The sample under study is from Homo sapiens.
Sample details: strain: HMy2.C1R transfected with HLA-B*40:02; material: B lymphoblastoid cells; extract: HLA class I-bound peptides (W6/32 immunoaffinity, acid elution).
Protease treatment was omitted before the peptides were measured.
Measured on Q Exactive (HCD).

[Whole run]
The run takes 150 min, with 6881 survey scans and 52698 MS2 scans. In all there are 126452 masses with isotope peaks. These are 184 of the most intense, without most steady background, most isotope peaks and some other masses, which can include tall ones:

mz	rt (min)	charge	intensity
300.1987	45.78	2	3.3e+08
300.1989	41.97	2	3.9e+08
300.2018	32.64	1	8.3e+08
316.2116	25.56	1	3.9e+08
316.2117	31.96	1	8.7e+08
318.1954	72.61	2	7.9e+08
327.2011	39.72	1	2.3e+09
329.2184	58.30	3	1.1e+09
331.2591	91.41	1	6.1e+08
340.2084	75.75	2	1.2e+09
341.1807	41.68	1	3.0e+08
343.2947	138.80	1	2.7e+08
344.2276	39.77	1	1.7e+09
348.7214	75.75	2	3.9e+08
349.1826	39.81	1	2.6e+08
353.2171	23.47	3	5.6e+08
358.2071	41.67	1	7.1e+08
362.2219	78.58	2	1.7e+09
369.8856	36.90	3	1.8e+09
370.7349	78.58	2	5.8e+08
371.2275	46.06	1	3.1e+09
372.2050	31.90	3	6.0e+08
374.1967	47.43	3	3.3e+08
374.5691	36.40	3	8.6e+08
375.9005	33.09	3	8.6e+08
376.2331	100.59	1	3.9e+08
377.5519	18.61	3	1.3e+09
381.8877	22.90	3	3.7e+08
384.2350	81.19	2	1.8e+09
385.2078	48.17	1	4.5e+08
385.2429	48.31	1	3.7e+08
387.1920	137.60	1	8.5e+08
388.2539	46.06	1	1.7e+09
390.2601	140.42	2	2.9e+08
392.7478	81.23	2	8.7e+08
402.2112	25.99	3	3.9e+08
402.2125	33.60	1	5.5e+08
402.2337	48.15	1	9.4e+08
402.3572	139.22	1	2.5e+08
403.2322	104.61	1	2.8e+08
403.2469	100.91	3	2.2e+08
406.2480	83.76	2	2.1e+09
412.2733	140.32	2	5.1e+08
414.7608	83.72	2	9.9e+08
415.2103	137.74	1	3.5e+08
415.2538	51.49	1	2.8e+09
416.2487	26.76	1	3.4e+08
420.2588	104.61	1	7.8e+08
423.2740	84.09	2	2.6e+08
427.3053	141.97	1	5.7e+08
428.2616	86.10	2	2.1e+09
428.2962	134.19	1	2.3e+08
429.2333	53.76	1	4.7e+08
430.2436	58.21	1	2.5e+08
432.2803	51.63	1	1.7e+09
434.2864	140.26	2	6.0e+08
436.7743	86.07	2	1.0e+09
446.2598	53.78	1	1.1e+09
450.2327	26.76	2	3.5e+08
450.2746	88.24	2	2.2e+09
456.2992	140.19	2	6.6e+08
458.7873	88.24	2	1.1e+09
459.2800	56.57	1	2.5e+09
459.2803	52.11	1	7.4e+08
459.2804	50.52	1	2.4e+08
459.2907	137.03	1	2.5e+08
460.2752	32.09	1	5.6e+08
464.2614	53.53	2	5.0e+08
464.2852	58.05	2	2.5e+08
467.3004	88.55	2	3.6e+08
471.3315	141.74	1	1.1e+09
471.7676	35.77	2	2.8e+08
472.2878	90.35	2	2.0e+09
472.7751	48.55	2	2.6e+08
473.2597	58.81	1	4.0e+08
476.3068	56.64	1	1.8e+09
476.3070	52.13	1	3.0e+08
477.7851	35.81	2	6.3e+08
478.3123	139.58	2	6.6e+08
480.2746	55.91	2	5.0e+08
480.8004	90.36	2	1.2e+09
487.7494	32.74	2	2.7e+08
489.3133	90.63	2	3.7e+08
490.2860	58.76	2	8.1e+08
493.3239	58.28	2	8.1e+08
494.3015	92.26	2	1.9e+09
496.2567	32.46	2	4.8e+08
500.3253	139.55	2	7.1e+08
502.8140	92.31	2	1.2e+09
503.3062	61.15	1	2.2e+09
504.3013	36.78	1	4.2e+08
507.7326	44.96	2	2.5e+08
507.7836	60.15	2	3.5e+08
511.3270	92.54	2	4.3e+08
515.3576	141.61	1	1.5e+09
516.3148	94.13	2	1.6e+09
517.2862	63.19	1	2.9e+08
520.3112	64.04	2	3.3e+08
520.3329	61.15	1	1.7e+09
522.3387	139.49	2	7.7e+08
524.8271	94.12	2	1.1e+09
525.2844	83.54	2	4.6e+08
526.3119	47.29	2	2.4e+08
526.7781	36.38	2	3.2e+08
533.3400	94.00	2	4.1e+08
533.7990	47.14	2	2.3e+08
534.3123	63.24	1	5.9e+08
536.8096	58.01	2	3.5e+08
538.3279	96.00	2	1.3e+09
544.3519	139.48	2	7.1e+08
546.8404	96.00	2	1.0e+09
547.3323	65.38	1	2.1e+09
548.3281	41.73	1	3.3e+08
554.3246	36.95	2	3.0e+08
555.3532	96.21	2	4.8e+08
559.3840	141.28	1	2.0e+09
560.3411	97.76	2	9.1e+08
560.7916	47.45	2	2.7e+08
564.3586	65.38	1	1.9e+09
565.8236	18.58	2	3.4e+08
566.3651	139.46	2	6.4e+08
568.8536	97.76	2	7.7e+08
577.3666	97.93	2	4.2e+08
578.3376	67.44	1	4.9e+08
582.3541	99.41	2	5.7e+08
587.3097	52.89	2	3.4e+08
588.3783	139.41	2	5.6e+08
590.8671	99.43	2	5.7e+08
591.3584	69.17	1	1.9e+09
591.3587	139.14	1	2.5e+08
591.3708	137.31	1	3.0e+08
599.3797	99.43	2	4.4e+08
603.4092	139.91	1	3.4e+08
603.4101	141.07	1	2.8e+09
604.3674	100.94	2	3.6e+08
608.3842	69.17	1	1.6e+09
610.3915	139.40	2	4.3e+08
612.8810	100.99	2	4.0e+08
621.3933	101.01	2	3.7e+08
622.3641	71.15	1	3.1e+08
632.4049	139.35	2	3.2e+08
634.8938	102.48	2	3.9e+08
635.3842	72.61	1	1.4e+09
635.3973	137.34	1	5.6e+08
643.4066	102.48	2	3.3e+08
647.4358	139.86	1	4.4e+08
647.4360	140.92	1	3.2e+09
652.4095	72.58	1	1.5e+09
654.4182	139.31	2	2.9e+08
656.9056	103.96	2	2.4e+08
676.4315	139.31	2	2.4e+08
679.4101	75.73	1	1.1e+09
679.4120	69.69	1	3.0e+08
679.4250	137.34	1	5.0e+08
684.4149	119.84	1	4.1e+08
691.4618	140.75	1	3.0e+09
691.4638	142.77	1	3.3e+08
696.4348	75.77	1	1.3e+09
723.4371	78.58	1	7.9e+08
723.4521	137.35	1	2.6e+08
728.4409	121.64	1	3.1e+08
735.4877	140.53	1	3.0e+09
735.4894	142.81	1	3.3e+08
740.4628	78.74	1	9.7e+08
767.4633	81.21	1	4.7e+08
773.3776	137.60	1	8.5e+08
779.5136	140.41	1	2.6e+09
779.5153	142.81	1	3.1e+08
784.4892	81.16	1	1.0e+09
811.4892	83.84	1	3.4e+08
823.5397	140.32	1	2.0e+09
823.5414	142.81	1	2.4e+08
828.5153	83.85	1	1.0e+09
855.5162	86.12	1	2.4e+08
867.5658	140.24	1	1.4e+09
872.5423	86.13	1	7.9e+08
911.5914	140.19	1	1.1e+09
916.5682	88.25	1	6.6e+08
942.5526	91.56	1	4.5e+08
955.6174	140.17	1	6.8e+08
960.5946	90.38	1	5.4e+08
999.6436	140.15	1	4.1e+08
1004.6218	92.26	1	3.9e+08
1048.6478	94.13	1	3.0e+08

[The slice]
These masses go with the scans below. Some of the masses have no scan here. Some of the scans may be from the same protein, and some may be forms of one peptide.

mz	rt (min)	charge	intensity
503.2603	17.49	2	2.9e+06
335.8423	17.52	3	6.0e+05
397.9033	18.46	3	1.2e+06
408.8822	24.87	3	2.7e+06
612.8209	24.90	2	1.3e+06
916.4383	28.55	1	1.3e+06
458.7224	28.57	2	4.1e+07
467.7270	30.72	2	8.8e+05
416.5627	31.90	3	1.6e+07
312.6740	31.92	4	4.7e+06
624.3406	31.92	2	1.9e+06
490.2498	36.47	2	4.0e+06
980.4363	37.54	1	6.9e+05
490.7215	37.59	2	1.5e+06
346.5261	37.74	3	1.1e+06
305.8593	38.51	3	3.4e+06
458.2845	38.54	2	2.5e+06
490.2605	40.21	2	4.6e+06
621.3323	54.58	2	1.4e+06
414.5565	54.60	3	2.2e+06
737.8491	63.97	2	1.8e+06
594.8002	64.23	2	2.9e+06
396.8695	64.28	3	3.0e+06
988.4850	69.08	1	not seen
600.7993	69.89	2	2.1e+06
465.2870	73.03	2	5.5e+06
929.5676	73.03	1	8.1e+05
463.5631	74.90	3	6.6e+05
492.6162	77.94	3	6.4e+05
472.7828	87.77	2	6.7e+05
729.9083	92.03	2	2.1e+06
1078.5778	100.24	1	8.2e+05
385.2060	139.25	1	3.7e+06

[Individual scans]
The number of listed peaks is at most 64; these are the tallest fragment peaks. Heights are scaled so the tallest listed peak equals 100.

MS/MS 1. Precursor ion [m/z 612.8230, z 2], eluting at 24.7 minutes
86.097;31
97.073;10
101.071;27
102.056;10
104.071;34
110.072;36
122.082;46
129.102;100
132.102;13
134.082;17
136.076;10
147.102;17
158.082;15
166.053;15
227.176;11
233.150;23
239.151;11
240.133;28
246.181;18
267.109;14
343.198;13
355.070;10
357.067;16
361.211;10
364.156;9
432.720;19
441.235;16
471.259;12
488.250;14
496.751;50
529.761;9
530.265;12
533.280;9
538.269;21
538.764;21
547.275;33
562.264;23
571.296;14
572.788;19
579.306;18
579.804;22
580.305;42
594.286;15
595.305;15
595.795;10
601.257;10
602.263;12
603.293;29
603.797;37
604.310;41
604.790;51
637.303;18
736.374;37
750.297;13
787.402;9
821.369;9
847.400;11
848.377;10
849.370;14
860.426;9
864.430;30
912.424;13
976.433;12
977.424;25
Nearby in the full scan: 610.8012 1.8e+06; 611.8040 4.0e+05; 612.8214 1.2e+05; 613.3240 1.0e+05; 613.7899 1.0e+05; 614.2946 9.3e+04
Peak labels: y1 at 132.102 | y2 at 233.150 | y3 at 361.211 | b5 at 637.303 | b6 at 736.374 | b7 at 864.430 | b7 2+ at 432.720 | b8 2+ at 496.751 | b9 2+ at 547.275 | y3-H2O at 343.198 | y4-H2O at 471.259 | b2-H2O at 240.133 | b7-NH3 at 847.400 | b9-H2O 2+ at 538.269 | b9-NH3 2+ at 538.764 | prec-NH3 2+ at 604.310 | immonium L/I at 86.097 | immonium Q at 101.071 | immonium E at 102.056 | immonium H at 110.072
Match: KENQHVQQTL, probability 0.99

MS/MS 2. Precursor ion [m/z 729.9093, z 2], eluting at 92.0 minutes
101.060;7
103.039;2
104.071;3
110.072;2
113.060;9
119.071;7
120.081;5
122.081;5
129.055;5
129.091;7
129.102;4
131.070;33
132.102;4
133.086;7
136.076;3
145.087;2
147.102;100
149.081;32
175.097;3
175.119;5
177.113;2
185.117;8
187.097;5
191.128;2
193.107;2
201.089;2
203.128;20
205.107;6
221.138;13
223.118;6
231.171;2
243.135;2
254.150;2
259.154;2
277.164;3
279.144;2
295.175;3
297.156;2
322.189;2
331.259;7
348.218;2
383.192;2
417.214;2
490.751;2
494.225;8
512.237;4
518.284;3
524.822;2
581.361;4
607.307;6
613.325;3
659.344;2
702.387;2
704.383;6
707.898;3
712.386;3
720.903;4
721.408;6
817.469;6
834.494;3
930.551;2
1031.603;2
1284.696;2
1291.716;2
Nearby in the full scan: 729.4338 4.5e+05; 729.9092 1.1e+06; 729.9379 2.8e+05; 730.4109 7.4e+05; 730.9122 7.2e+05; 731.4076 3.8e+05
Peak labels: y1 at 175.119 | y2 at 322.189 | y6 at 721.408 | y7 at 834.494 | y9 2+ at 524.822 | y10 2+ at 581.361 | b5 at 512.237 | b12 at 1284.696 | y4-NH3 at 518.284 | y6-NH3 at 704.383 | y7-NH3 at 817.469 | y8-NH3 at 930.551 | y9-NH3 at 1031.603 | b5-H2O at 494.225 | b6-H2O at 607.307 | prec-H2O 2+ at 720.903 | immonium F at 120.081
Match: (pyro)-QGEITILSVGRFR, probability 0.99

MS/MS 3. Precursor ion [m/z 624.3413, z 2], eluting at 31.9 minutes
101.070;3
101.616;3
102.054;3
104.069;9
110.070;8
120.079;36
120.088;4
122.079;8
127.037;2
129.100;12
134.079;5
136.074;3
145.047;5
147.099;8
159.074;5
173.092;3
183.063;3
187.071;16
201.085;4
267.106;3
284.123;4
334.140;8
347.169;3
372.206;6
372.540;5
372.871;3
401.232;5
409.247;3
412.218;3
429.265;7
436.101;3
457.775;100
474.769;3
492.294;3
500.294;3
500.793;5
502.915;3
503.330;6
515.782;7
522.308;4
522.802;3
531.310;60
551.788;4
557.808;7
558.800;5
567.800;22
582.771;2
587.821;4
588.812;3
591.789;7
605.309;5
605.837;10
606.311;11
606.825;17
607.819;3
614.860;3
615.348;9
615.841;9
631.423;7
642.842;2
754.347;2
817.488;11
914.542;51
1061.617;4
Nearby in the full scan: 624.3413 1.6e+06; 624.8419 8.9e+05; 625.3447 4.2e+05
Peak labels: y4 at 503.330 | y5 at 631.423 | y7 at 817.488 | y7 2+ at 409.247 | y8 at 914.542 | y8 2+ at 457.775 | y9 at 1061.617 | y9 2+ at 531.310 | b2 at 187.071 | b3 at 334.140 | y9-H2O 2+ at 522.308 | a2 at 159.074 | int. PGE at 284.123 | int. PGEK at 412.218 | immonium E at 102.054 | immonium F at 120.079
Match: GEFPGEKSKRL, probability 0.99

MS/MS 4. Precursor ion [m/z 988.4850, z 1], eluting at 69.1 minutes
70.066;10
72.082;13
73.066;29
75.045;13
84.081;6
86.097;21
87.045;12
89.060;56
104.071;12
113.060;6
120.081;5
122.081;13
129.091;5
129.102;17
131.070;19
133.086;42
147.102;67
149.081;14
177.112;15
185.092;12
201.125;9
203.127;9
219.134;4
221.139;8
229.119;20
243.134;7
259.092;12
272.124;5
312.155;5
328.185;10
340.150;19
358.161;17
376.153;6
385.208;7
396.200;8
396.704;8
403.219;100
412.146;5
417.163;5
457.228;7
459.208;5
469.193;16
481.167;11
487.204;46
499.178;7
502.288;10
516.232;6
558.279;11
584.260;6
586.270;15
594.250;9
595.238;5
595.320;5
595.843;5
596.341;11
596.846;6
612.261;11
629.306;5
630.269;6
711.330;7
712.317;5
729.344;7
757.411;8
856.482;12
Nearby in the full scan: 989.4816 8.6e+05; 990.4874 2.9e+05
Peak labels: y2 at 219.134 | y4 at 403.219 | y5 at 502.288 | b2 at 259.092 | b3 at 358.161 | b4 at 487.204 | b5 at 586.270 | y2-H2O at 201.125 | y4-H2O at 385.208 | b4-H2O at 469.193 | a4 at 459.208 | a5 at 558.279 | int. PSS at 272.124 | int. VEV at 328.185 | int. EVEV at 457.228 | immonium P at 70.066 | immonium V at 72.082 | immonium L/I at 86.097
Match: EEVEVPSSL, probability 0.99

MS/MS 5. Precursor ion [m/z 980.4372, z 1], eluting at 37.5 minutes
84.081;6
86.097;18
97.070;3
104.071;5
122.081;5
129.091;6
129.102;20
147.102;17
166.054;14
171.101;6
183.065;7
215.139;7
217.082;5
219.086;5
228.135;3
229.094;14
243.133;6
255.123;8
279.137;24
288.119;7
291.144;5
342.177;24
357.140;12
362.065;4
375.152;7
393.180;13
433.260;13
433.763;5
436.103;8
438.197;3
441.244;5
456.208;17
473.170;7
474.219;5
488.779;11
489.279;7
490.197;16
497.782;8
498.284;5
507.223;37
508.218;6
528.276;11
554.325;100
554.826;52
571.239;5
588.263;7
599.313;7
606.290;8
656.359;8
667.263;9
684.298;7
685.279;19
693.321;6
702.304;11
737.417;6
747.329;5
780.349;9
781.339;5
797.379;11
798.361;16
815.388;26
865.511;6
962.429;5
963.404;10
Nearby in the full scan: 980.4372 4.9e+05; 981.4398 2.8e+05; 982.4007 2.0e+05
Peak labels: y1 at 166.054 | y2 at 279.137 | y3 at 393.180 | y4 at 507.223 | y5 at 606.290 | y6 at 693.321 | b2 at 217.082 | b3 at 288.119 | b4 at 375.152 | b5 at 474.219 | b6 at 588.263 | b7 at 702.304 | b8 at 815.388 | y2-CH4SO at 215.139 | y4-NH3 at 490.197 | y7-NH3 at 747.329 | b4-H2O at 357.140 | b5-H2O at 456.208 | b6-NH3 at 571.239 | b7-H2O at 684.298 | b7-NH3 at 685.279 | b8-H2O at 797.379 | b8-NH3 at 798.361 | prec-H2O at 962.429 | prec-NH3 at 963.404 | int. NL at 228.135 | int. NN at 229.094 | int. NNL at 342.177 | int. VNNL at 441.244 | immonium L/I at 86.097
Match: SEASVNNLM(ox), probability 0.99

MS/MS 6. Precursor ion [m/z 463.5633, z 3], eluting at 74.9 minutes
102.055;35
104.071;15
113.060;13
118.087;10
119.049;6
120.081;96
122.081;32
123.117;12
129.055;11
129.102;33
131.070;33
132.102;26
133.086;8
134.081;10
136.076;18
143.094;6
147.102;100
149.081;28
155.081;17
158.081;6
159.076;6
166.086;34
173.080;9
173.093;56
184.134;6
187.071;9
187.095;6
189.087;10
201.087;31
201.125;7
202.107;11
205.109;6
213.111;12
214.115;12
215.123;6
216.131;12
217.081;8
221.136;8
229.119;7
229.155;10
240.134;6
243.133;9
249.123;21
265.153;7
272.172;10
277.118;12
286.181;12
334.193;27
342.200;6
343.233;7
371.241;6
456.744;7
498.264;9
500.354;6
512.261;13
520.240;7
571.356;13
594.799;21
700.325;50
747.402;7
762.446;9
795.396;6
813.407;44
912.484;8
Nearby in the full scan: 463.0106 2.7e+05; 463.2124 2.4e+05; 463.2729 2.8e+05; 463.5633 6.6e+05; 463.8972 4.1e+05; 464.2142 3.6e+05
Peak labels: y1 at 166.086 | y2 at 265.153 | y7 at 912.484 | y7 2+ at 456.744 | y9 2+ at 594.799 | b2 at 201.087 | y8-H2O 2+ at 512.261 | a2 at 173.093 | int. FEKD at 520.240 | immonium E at 102.055 | immonium F at 120.081
Match: AEFEKDFKEVF, probability 0.90

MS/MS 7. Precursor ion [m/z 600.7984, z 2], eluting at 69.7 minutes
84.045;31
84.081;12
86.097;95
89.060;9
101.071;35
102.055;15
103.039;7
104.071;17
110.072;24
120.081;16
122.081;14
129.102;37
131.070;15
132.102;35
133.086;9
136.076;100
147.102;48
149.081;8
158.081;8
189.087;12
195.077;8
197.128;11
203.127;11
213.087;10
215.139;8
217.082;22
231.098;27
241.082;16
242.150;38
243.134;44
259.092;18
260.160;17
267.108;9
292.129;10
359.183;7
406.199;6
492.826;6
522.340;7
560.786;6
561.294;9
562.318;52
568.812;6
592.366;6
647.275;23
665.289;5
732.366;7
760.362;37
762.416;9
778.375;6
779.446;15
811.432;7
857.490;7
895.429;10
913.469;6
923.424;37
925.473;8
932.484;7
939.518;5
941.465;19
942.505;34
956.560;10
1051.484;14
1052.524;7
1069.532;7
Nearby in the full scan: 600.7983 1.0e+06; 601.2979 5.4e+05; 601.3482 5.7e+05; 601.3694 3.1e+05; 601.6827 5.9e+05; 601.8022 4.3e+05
Peak labels: y1 at 132.102 | y2 at 260.160 | y6 at 779.446 | y7 at 942.505 | b2 at 259.092 | b5 at 665.289 | b6 at 778.375 | y2-H2O at 242.150 | y2-NH3 at 243.134 | y3-NH3 at 406.199 | y6-NH3 at 762.416 | y7-NH3 at 925.473 | b2-H2O at 241.082 | b5-H2O at 647.275 | b6-H2O at 760.362 | b7-H2O at 923.424 | b8-H2O at 1051.484 | a1 at 102.055 | a2 at 231.098 | int. YQ at 292.129 | immonium E-H2O at 84.045 | immonium L/I at 86.097 | immonium Q at 101.071 | immonium Y at 136.076
Match: EEYSRLYQL, probability 0.99

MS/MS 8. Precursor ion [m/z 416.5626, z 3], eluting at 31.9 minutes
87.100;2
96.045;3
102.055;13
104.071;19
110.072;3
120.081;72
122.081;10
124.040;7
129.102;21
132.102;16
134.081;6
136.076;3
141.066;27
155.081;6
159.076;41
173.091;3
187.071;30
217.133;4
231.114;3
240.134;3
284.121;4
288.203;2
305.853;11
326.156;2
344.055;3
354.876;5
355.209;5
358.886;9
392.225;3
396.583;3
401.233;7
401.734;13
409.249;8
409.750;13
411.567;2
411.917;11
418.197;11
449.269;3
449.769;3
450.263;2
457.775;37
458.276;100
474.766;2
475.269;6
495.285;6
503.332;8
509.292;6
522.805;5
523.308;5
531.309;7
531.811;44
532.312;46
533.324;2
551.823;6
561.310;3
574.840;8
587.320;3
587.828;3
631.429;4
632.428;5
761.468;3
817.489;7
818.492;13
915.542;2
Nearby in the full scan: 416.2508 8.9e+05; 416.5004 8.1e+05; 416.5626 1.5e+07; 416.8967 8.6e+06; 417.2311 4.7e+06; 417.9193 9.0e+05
The same neutral mass as scan 3, in a different charge state and at about the same time. Shared peaks include scan 3's b2, y4, y5, y7, y7 2+, y8 2+ and y9 2+.
Peak labels: y1 at 132.102 | y2 at 288.203 | y4 at 503.332 | y5 at 631.429 | y7 at 817.489 | y7 2+ at 409.249 | y8 2+ at 457.775 | y9 2+ at 531.309 | b2 at 187.071 | y10-NH3 2+ at 587.320 | a2 at 159.076 | immonium E at 102.055 | immonium F at 120.081
Match: GEFPGEKSKRL, probability 0.99

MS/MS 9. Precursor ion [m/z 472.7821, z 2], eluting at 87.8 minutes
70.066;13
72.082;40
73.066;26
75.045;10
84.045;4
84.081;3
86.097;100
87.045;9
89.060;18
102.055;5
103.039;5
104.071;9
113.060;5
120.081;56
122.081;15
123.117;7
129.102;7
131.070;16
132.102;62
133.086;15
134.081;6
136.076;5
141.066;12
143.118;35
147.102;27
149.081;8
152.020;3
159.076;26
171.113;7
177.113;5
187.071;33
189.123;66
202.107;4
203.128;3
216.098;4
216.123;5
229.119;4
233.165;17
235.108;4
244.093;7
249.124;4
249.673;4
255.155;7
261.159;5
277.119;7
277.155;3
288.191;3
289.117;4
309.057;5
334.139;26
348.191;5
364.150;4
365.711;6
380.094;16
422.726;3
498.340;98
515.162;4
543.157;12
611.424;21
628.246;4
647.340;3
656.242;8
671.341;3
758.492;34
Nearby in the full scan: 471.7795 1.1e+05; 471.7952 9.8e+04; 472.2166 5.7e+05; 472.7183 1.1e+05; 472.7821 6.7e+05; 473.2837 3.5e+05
Peak labels: y1 at 132.102 | y4 at 498.340 | y4 2+ at 249.673 | y5 at 611.424 | y6 at 758.492 | b2 at 187.071 | b3 at 334.139 | a2 at 159.076 | int. FL-CO at 233.165 | int. EF-CO at 249.124 | int. FL at 261.159 | int. EF at 277.119 | immonium P at 70.066 | immonium E-H2O at 84.045 | immonium L/I at 86.097 | immonium E at 102.055 | immonium F at 120.081
Match: GEFLPRLL, probability 0.90

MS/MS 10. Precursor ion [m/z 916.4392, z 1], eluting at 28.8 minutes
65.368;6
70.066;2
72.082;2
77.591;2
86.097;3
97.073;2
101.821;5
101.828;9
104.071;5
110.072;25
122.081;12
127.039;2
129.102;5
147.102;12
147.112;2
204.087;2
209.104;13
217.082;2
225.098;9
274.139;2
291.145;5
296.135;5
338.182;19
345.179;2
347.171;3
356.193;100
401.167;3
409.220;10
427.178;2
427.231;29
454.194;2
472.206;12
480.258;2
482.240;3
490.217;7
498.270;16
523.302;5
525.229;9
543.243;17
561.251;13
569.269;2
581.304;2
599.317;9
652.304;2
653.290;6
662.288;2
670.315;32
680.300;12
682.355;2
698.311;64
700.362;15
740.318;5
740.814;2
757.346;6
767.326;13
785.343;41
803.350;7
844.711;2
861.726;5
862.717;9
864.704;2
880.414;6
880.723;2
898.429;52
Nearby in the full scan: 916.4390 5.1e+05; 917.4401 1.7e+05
Peak labels: y3 at 356.193 | y4 at 427.231 | y5 at 498.270 | y6 at 599.317 | y7 at 700.362 | b2 at 217.082 | b5 at 490.217 | b6 at 561.251 | b7 at 698.311 | b8 at 785.343 | y3-H2O at 338.182 | y4-H2O at 409.220 | y5-H2O at 480.258 | y6-H2O at 581.304 | y7-H2O at 682.355 | b4-H2O at 401.167 | b5-H2O at 472.206 | b6-H2O at 543.243 | b7-H2O at 680.300 | b8-H2O at 767.326 | a7 at 670.315 | a8 at 757.346 | prec-H2O at 898.429 | int. AH at 209.104 | int. HS at 225.098 | int. TTA at 274.139 | int. AHS at 296.135 | int. TTAA at 345.179 | immonium L/I at 86.097 | immonium H at 110.072
Match: SETTAAHSL, probability 0.99

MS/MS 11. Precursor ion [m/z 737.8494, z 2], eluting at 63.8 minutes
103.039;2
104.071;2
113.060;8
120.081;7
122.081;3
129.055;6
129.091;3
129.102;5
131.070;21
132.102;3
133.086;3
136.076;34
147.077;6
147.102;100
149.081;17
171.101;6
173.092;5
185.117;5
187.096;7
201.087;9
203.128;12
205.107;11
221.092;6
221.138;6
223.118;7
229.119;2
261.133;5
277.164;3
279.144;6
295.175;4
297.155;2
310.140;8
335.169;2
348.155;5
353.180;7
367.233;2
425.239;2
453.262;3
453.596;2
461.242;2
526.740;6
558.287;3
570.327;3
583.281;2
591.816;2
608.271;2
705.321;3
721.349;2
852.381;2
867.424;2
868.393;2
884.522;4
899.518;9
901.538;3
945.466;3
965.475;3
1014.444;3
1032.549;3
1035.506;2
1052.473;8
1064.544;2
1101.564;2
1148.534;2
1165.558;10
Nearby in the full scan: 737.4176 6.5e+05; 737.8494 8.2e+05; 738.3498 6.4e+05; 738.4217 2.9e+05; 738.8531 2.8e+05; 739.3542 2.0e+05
Peak labels: y2 at 147.077 | y3 at 310.140 | y8 at 867.424 | b2 at 201.087 | b3 at 348.155 | b4 at 461.242 | b5 at 608.271 | b9 at 1052.473 | b9 2+ at 526.740 | b10 at 1165.558 | b10 2+ at 583.281 | b10-CH4SO at 1101.564 | b10-NH3 at 1148.534 | a2 at 173.092 | immonium F at 120.081 | immonium Y at 136.076
Match: AEFLM(ox)KNSDLYGA, probability 0.99

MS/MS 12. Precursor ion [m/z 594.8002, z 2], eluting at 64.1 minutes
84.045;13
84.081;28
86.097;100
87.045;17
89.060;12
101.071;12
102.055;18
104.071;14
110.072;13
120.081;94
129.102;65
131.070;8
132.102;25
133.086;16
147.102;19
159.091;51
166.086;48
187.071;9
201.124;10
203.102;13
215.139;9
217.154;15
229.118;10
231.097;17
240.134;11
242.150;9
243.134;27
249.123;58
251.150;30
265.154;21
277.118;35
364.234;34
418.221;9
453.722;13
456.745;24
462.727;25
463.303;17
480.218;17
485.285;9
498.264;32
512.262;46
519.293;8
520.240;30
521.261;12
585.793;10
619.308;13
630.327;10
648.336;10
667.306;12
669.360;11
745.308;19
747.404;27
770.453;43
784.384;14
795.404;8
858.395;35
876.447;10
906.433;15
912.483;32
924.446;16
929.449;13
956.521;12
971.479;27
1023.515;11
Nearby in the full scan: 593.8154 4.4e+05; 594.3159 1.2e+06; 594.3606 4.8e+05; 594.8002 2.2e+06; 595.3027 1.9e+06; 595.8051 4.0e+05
Relative to scan 6, this peptide measures about 200.08 Da lighter. The peaks in common include scan 6's y1, y2, y7 and y7 2+.
Peak labels: y1 at 166.086 | y2 at 265.154 | y5 at 669.360 | y6 at 784.384 | y7 at 912.483 | y7 2+ at 456.745 | y8 2+ at 521.261 | b2 at 277.118 | b4 at 520.240 | b5 at 667.306 | b6 at 795.404 | b7 at 924.446 | b7 2+ at 462.727 | b8 at 1023.515 | b8 2+ at 512.262 | b7-H2O at 906.433 | b7-H2O 2+ at 453.722 | a2 at 249.123 | prec-H2O 2+ at 585.793 | int. KDFK at 519.293 | immonium E-H2O at 84.045 | immonium K-NH3 at 84.081 | immonium E at 102.055 | immonium F at 120.081
Match: FEKDFKEVF, probability 0.99

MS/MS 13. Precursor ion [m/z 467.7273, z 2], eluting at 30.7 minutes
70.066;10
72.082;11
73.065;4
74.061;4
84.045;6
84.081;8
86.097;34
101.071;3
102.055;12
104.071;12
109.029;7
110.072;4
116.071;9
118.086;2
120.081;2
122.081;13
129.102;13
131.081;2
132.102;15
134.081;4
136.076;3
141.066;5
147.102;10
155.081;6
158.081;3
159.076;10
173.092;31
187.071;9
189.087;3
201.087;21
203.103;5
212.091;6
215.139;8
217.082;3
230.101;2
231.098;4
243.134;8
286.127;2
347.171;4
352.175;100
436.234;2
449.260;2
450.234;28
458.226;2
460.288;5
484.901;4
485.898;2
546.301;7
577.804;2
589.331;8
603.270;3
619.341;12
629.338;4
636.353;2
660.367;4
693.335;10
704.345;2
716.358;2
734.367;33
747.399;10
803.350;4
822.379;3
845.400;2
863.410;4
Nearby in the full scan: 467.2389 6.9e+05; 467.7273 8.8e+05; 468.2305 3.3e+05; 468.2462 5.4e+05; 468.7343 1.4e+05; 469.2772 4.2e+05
Peak labels: y1 at 132.102 | y5 at 619.341 | y6 at 734.367 | y7 at 863.410 | b2 at 201.087 | b7 at 803.350 | y2-H2O at 243.134 | y6-H2O at 716.358 | y7-H2O at 845.400 | a2 at 173.092 | immonium T at 74.061 | immonium E-H2O at 84.045 | immonium L/I at 86.097 | immonium E at 102.055
Match: AEDTRTEL, probability 0.99
Likely also present: GESAETRAL/2 at m/z 467.24, with b2 at 187.071 | y4 at 460.288 | y5 at 589.331 | y6 at 660.367 | y7 at 747.399

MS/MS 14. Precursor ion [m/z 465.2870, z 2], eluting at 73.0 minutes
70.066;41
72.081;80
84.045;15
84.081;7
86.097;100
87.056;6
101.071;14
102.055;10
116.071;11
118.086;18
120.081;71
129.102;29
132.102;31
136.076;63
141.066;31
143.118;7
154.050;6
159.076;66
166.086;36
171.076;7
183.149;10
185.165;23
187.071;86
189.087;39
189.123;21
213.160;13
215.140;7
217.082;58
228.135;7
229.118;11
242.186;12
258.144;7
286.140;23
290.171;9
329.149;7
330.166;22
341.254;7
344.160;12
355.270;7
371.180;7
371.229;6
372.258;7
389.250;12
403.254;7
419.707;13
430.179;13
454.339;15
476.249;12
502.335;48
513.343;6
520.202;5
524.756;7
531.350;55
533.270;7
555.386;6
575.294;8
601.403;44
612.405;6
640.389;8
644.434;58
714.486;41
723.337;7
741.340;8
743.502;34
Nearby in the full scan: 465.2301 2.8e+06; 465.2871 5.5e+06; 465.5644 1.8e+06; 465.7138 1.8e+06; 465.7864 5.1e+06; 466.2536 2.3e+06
Peak labels: y1 at 132.102 | y2 at 189.123 | y3 at 290.171 | y4 at 403.254 | y5 at 531.350 | y6 at 644.434 | y7 at 743.502 | y7 2+ at 372.258 | b2 at 187.071 | b3 at 286.140 | b7 2+ at 371.229 | y5-H2O at 513.343 | a2 at 159.076 | a3 at 258.144 | int. VI-CO at 185.165 | int. VI at 213.160 | int. IT at 215.140 | int. EV at 229.118 | int. IK at 242.186 | int. VIK at 341.254 | int. IKI at 355.270 | int. VIKI at 454.339 | immonium V at 72.081 | immonium E-H2O at 84.045 | immonium K-NH3 at 84.081 | immonium L/I at 86.097 | immonium E at 102.055
Match: GEVIKITGL, probability 0.99

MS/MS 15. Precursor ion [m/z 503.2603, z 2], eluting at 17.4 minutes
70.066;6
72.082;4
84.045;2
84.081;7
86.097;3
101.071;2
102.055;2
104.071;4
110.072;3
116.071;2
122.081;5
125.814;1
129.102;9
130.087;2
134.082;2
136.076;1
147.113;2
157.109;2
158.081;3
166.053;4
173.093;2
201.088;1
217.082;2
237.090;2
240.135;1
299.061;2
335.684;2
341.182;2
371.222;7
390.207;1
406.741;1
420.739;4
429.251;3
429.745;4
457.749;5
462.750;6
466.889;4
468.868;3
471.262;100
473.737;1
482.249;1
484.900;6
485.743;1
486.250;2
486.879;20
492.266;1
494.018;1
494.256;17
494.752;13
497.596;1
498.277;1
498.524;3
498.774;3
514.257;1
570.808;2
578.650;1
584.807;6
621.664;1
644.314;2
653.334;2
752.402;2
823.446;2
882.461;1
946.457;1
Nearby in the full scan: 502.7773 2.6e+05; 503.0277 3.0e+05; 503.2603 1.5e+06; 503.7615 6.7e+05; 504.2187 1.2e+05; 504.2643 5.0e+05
Peak labels: y1 at 166.053 | y2 at 237.090 | y4 at 492.266 | b4 at 514.257 | b5 2+ at 335.684 | b7 2+ at 420.739 | y2-CH4SO at 173.093 | b5-NH3 at 653.334 | b6-NH3 at 752.402 | b7-NH3 at 823.446 | prec-CH4SO 2+ at 471.262 | prec-H2O 2+ at 494.256 | prec-NH3 2+ at 494.752 | immonium V at 72.082 | immonium E-H2O at 84.045 | immonium E at 102.055
Match: REVERVAM(ox), probability 0.98

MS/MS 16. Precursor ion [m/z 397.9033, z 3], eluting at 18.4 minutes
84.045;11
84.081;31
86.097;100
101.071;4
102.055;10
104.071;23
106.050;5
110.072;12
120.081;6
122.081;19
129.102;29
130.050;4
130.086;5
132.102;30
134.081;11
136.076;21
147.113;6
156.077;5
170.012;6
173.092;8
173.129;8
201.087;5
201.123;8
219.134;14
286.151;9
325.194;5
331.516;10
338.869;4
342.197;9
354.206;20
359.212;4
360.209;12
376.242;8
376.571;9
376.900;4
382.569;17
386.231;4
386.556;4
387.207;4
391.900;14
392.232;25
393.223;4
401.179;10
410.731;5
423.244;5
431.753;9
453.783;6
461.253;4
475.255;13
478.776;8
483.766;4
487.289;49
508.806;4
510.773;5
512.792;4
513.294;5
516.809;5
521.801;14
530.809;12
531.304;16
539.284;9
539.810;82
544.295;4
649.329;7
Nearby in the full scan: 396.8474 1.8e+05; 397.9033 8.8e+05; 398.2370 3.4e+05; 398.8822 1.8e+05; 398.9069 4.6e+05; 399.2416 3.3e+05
Peak labels: y1 at 132.102 | y2 at 219.134 | y7 2+ at 453.783 | b2 at 286.151 | b5 2+ at 359.212 | b6 2+ at 423.244 | b7 2+ at 487.289 | b8 2+ at 530.809 | y2-H2O at 201.123 | b7-NH3 2+ at 478.776 | b8-H2O 2+ at 521.801 | prec-H2O 3+ at 391.900 | prec-NH3 3+ at 392.232 | immonium E-H2O at 84.045 | immonium K-NH3 at 84.081 | immonium L/I at 86.097 | immonium Q at 101.071 | immonium E at 102.055 | immonium F at 120.081
Match: REKRFQKSL, probability 0.99

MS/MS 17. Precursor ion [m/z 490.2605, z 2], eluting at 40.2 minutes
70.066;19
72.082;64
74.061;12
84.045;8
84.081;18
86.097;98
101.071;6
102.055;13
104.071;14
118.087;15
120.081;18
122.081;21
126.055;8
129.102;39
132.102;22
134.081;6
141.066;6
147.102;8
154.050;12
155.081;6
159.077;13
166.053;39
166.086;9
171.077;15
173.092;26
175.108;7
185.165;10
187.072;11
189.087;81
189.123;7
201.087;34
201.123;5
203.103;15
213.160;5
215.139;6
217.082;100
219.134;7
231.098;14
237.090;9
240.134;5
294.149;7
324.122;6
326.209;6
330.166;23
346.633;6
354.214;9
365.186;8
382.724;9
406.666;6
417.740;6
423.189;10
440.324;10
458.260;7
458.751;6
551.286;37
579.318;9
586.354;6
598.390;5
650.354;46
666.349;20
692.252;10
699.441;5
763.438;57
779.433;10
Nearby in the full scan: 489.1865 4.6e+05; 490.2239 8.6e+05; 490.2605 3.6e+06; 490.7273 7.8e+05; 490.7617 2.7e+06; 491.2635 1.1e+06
Peak labels: y1 at 166.053 | y2 at 237.090 | y3 at 324.122 | y4 at 423.189 | y5 at 551.286 | y6 at 650.354 | y7 at 763.438 | b2 at 217.082 | b3 at 330.166 | y2-CH4SO at 173.092 | y6-CH4SO at 586.354 | y7-CH4SO at 699.441 | a2 at 189.087 | prec-CH4SO 2+ at 458.260 | int. SA-H2O at 141.066 | int. SA at 159.077 | int. LV-CO at 185.165 | int. LV at 213.160 | int. LVKV at 440.324 | immonium V at 72.082 | immonium E-H2O at 84.045 | immonium K-NH3 at 84.081 | immonium L/I at 86.097 | immonium E at 102.055
Match: SELVKVSAM(ox), probability 0.99

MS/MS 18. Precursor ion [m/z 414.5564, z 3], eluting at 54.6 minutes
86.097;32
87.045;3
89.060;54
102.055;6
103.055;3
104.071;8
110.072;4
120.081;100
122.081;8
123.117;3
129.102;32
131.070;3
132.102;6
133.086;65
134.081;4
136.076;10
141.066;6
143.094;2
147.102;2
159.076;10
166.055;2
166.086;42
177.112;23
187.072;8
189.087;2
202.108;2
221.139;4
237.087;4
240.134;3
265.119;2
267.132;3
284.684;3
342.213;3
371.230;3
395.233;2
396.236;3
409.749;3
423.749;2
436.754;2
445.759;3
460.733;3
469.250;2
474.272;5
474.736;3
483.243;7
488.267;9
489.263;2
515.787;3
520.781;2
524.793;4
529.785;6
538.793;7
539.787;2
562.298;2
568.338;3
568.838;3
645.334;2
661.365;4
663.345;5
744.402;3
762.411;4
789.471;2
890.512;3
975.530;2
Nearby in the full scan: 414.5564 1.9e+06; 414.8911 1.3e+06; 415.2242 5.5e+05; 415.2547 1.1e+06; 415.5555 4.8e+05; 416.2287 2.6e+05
Peak labels: y1 at 166.086 | y2 at 267.132 | b2 at 187.072 | b6 2+ at 342.213 | b7 2+ at 423.749 | b8 at 975.530 | b8 2+ at 488.267 | b9 2+ at 538.793 | b9-H2O 2+ at 529.785 | a2 at 159.076 | int. LRYE at 562.298 | immonium L/I at 86.097 | immonium E at 102.055 | immonium F at 120.081 | immonium Y at 136.076
Match: GEKVLRYETF, probability 0.98

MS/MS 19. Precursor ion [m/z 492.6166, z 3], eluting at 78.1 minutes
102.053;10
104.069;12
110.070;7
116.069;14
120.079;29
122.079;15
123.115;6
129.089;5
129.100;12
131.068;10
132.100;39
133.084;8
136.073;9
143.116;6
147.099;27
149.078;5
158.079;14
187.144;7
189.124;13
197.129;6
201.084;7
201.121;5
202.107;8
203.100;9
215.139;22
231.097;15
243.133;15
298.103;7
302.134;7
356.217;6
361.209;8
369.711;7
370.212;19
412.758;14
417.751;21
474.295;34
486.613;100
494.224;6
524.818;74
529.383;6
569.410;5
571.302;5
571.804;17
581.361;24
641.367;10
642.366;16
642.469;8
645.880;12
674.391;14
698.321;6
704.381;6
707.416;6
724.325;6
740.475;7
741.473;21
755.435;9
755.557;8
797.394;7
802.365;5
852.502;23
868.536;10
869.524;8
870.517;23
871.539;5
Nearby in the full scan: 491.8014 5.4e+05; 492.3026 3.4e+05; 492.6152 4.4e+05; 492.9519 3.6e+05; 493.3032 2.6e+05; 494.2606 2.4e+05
Peak labels: y6 2+ at 361.209 | y7 2+ at 417.751 | y8 2+ at 474.295 | y9 2+ at 524.818 | y10 2+ at 581.361 | y11 2+ at 645.880 | y12 2+ at 674.391 | b7 at 755.435 | y6-NH3 at 704.381 | b3-NH3 at 298.103 | b12-H2O 2+ at 642.366 | prec-H2O 3+ at 486.613 | immonium F at 120.079
Match: QGEITILSVGRFR, probability 0.99

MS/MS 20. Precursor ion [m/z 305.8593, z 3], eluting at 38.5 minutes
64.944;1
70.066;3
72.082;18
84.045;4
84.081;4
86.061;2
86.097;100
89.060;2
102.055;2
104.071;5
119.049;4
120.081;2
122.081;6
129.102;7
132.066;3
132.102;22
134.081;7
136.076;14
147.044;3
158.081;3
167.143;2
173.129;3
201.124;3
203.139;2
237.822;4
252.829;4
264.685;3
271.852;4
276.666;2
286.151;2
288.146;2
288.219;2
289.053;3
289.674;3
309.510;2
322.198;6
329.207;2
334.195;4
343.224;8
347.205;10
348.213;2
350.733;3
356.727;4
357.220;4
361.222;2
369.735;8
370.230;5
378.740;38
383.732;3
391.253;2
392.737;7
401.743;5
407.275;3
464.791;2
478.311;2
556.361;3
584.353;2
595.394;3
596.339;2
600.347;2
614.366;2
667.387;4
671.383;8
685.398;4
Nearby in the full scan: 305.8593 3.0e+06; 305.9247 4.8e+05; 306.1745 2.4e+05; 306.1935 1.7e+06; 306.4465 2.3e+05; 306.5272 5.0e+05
Peak labels: y1 at 132.102 | y2 at 203.139 | y7 2+ at 401.743 | b5 at 614.366 | b6 2+ at 357.220 | b7 2+ at 392.737 | b6-H2O 2+ at 348.213 | b7-H2O 2+ at 383.732 | a2 at 201.124 | immonium V at 72.082 | immonium K-NH3 at 84.081 | immonium L/I at 86.097
Match: LDRKTVAL, probability 0.95

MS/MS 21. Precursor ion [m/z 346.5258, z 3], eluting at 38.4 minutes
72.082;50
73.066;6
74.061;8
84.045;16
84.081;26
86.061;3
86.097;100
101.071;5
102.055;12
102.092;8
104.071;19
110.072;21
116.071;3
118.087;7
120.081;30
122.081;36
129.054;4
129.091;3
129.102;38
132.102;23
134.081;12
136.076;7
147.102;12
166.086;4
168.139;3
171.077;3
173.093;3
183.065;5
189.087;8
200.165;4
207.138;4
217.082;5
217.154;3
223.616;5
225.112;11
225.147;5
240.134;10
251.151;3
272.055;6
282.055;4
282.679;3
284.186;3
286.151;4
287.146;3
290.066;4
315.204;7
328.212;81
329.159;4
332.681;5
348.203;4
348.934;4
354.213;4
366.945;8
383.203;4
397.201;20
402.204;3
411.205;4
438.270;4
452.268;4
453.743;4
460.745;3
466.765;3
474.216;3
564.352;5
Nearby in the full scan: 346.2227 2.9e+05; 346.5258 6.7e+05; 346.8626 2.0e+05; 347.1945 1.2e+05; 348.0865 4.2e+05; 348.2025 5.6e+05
Peak labels: y1 at 118.087 | y2 at 217.154 | y3 at 354.213 | y5 at 564.352 | y5 2+ at 282.679 | b2 at 217.082 | b3 2+ at 173.093 | b4 at 474.216 | b7 2+ at 411.205 | b8 2+ at 460.745 | y8-H2O 2+ at 466.765 | b7-H2O 2+ at 402.204 | a2 at 189.087 | int. PLH at 348.203 | immonium V at 72.082 | immonium E-H2O at 84.045 | immonium K-NH3 at 84.081 | immonium L/I at 86.097 | immonium E at 102.055 | immonium H at 110.072
Match: SEKEPLHVV, probability 0.99

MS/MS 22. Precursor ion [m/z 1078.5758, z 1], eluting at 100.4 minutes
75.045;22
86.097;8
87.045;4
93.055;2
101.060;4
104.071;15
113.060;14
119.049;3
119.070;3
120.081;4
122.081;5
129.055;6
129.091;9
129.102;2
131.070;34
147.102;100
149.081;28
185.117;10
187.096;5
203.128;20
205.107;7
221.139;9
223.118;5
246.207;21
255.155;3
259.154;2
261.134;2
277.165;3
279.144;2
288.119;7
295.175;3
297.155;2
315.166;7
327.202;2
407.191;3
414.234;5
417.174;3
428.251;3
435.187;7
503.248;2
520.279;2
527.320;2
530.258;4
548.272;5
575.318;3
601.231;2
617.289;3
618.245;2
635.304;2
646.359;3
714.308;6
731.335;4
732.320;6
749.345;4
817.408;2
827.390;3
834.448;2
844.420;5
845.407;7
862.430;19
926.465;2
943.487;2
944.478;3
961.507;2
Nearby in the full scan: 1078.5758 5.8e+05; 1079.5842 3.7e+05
Peak labels: b3 at 288.119 | b4 at 435.187 | b5 at 548.272 | b6 at 635.304 | b7 at 749.345 | b8 at 862.430 | b9 at 961.507 | b5-H2O at 530.258 | b6-H2O at 617.289 | b7-H2O at 731.335 | b7-NH3 at 732.320 | b8-H2O at 844.420 | b8-NH3 at 845.407 | b9-H2O at 943.487 | b9-NH3 at 944.478 | a4 at 407.191 | a5 at 520.279 | immonium L/I at 86.097 | immonium F at 120.081
Match: SEAFLSNLVV, probability 0.99

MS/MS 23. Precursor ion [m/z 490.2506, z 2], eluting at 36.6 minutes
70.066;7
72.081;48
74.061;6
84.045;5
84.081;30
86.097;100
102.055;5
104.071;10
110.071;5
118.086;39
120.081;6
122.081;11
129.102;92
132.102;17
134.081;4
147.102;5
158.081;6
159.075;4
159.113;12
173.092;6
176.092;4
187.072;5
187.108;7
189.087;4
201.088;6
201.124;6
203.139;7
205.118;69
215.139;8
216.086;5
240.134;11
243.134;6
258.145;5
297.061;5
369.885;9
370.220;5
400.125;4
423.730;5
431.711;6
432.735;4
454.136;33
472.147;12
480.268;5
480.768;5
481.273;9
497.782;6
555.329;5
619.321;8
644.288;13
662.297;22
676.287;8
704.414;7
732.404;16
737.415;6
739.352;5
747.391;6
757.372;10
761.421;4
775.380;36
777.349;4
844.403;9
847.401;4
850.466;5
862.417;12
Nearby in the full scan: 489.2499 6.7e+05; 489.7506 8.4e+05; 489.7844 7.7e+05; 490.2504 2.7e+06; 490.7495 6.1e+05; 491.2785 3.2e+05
Peak labels: y1 at 118.086 | y2 at 205.118 | b2 at 258.145 | b6 at 662.297 | b7 at 775.380 | b8 at 862.417 | b8 2+ at 431.711 | y2-H2O at 187.108 | b2-H2O at 240.134 | b6-H2O at 644.288 | b7-H2O at 757.372 | b8-H2O at 844.403 | a7 at 747.391 | int. ST at 189.087 | int. LS at 201.124 | int. TL at 215.139 | immonium V at 72.081 | immonium T at 74.061 | immonium E-H2O at 84.045 | immonium K-NH3 at 84.081 | immonium L/I at 86.097 | immonium E at 102.055
Match: KEESSTLSV, probability 0.99

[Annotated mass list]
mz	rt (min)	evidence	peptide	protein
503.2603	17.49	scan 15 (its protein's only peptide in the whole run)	REVERVAM(ox)	TRAF2 (rests on one peptide)
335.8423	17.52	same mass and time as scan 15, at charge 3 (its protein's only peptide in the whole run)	REVERVAM(ox)	TRAF2 (rests on one peptide)
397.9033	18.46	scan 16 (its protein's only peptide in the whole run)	REKRFQKSL	THAP6 (rests on one peptide)
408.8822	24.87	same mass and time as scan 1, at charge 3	KENQHVQQTL	FBXO5
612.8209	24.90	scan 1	KENQHVQQTL	FBXO5
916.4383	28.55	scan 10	SETTAAHSL	NEK6
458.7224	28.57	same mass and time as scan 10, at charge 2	SETTAAHSL	NEK6
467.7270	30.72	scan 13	AEDTRTEL	KIFAP3
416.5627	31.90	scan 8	GEFPGEKSKRL	GTF3C1
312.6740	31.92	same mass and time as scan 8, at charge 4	GEFPGEKSKRL	GTF3C1
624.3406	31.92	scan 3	GEFPGEKSKRL	GTF3C1
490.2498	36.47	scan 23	KEESSTLSV	FBXO5
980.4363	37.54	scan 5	SEASVNNLM(ox)	MED24
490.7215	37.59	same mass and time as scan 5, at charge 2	SEASVNNLM(ox)	MED24
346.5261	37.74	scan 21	SEKEPLHVV	THEMIS
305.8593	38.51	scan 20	LDRKTVAL	NEK6
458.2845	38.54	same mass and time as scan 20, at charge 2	LDRKTVAL	NEK6
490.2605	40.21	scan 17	SELVKVSAM(ox)	MED24
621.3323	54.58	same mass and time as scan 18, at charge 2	GEKVLRYETF	UXT
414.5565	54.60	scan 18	GEKVLRYETF	UXT
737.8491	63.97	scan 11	AEFLM(ox)KNSDLYGA	SHCBP1
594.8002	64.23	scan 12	FEKDFKEVF	SP140L
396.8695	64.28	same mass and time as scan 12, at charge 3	FEKDFKEVF	SP140L
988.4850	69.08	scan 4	EEVEVPSSL	GTF3C1
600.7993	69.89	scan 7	EEYSRLYQL	USP28
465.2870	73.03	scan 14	GEVIKITGL	THEMIS
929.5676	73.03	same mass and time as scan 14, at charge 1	GEVIKITGL	THEMIS
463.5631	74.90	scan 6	AEFEKDFKEVF	SP140L
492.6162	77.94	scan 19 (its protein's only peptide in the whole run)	QGEITILSVGRFR	RELT (rests on one peptide)
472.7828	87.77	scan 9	GEFLPRLL	USP28
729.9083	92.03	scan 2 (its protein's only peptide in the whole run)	(pyro)-QGEITILSVGRFR	RELT (rests on one peptide)
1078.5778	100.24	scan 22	SEAFLSNLVV	PSMD12
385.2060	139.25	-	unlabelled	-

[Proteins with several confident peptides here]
- Scans 1 and 23: 2 peptides of F-box only protein 5 (FBXO5, Q9UKT4). These scans cover residues 37-45 and 118-127 of its 447 residues.
- Scans 3, 4 and 8: 2 peptides of General transcription factor 3C polypeptide 1 (GTF3C1, Q12789). These scans cover residues 1234-1244 and 2067-2075 of its 2109 residues.
- Scans 5 and 17: 2 peptides of Mediator of RNA polymerase II transcription subunit 24 (MED24, O75448). These scans cover residues 374-382 and 953-961 of its 989 residues.
- Scans 6 and 12: 2 peptides of Nuclear body protein SP140-like protein (SP140L, Q9H930). These scans cover residues 561-571 of its 580 residues.
- Scans 7 and 9: 2 peptides of Ubiquitin carboxyl-terminal hydrolase 28 (USP28, Q96RU2). These scans cover residues 804-812 and 1027-1034 of its 1077 residues.
- Scans 10 and 20: 2 peptides of Serine/threonine-protein kinase Nek6 (NEK6, Q9HC98). These scans cover residues 66-73 and 199-207 of its 313 residues.
- Scans 14 and 21: 2 peptides of Protein THEMIS (THEMIS, Q8N1K5). These scans cover residues 46-54 and 360-368 of its 641 residues.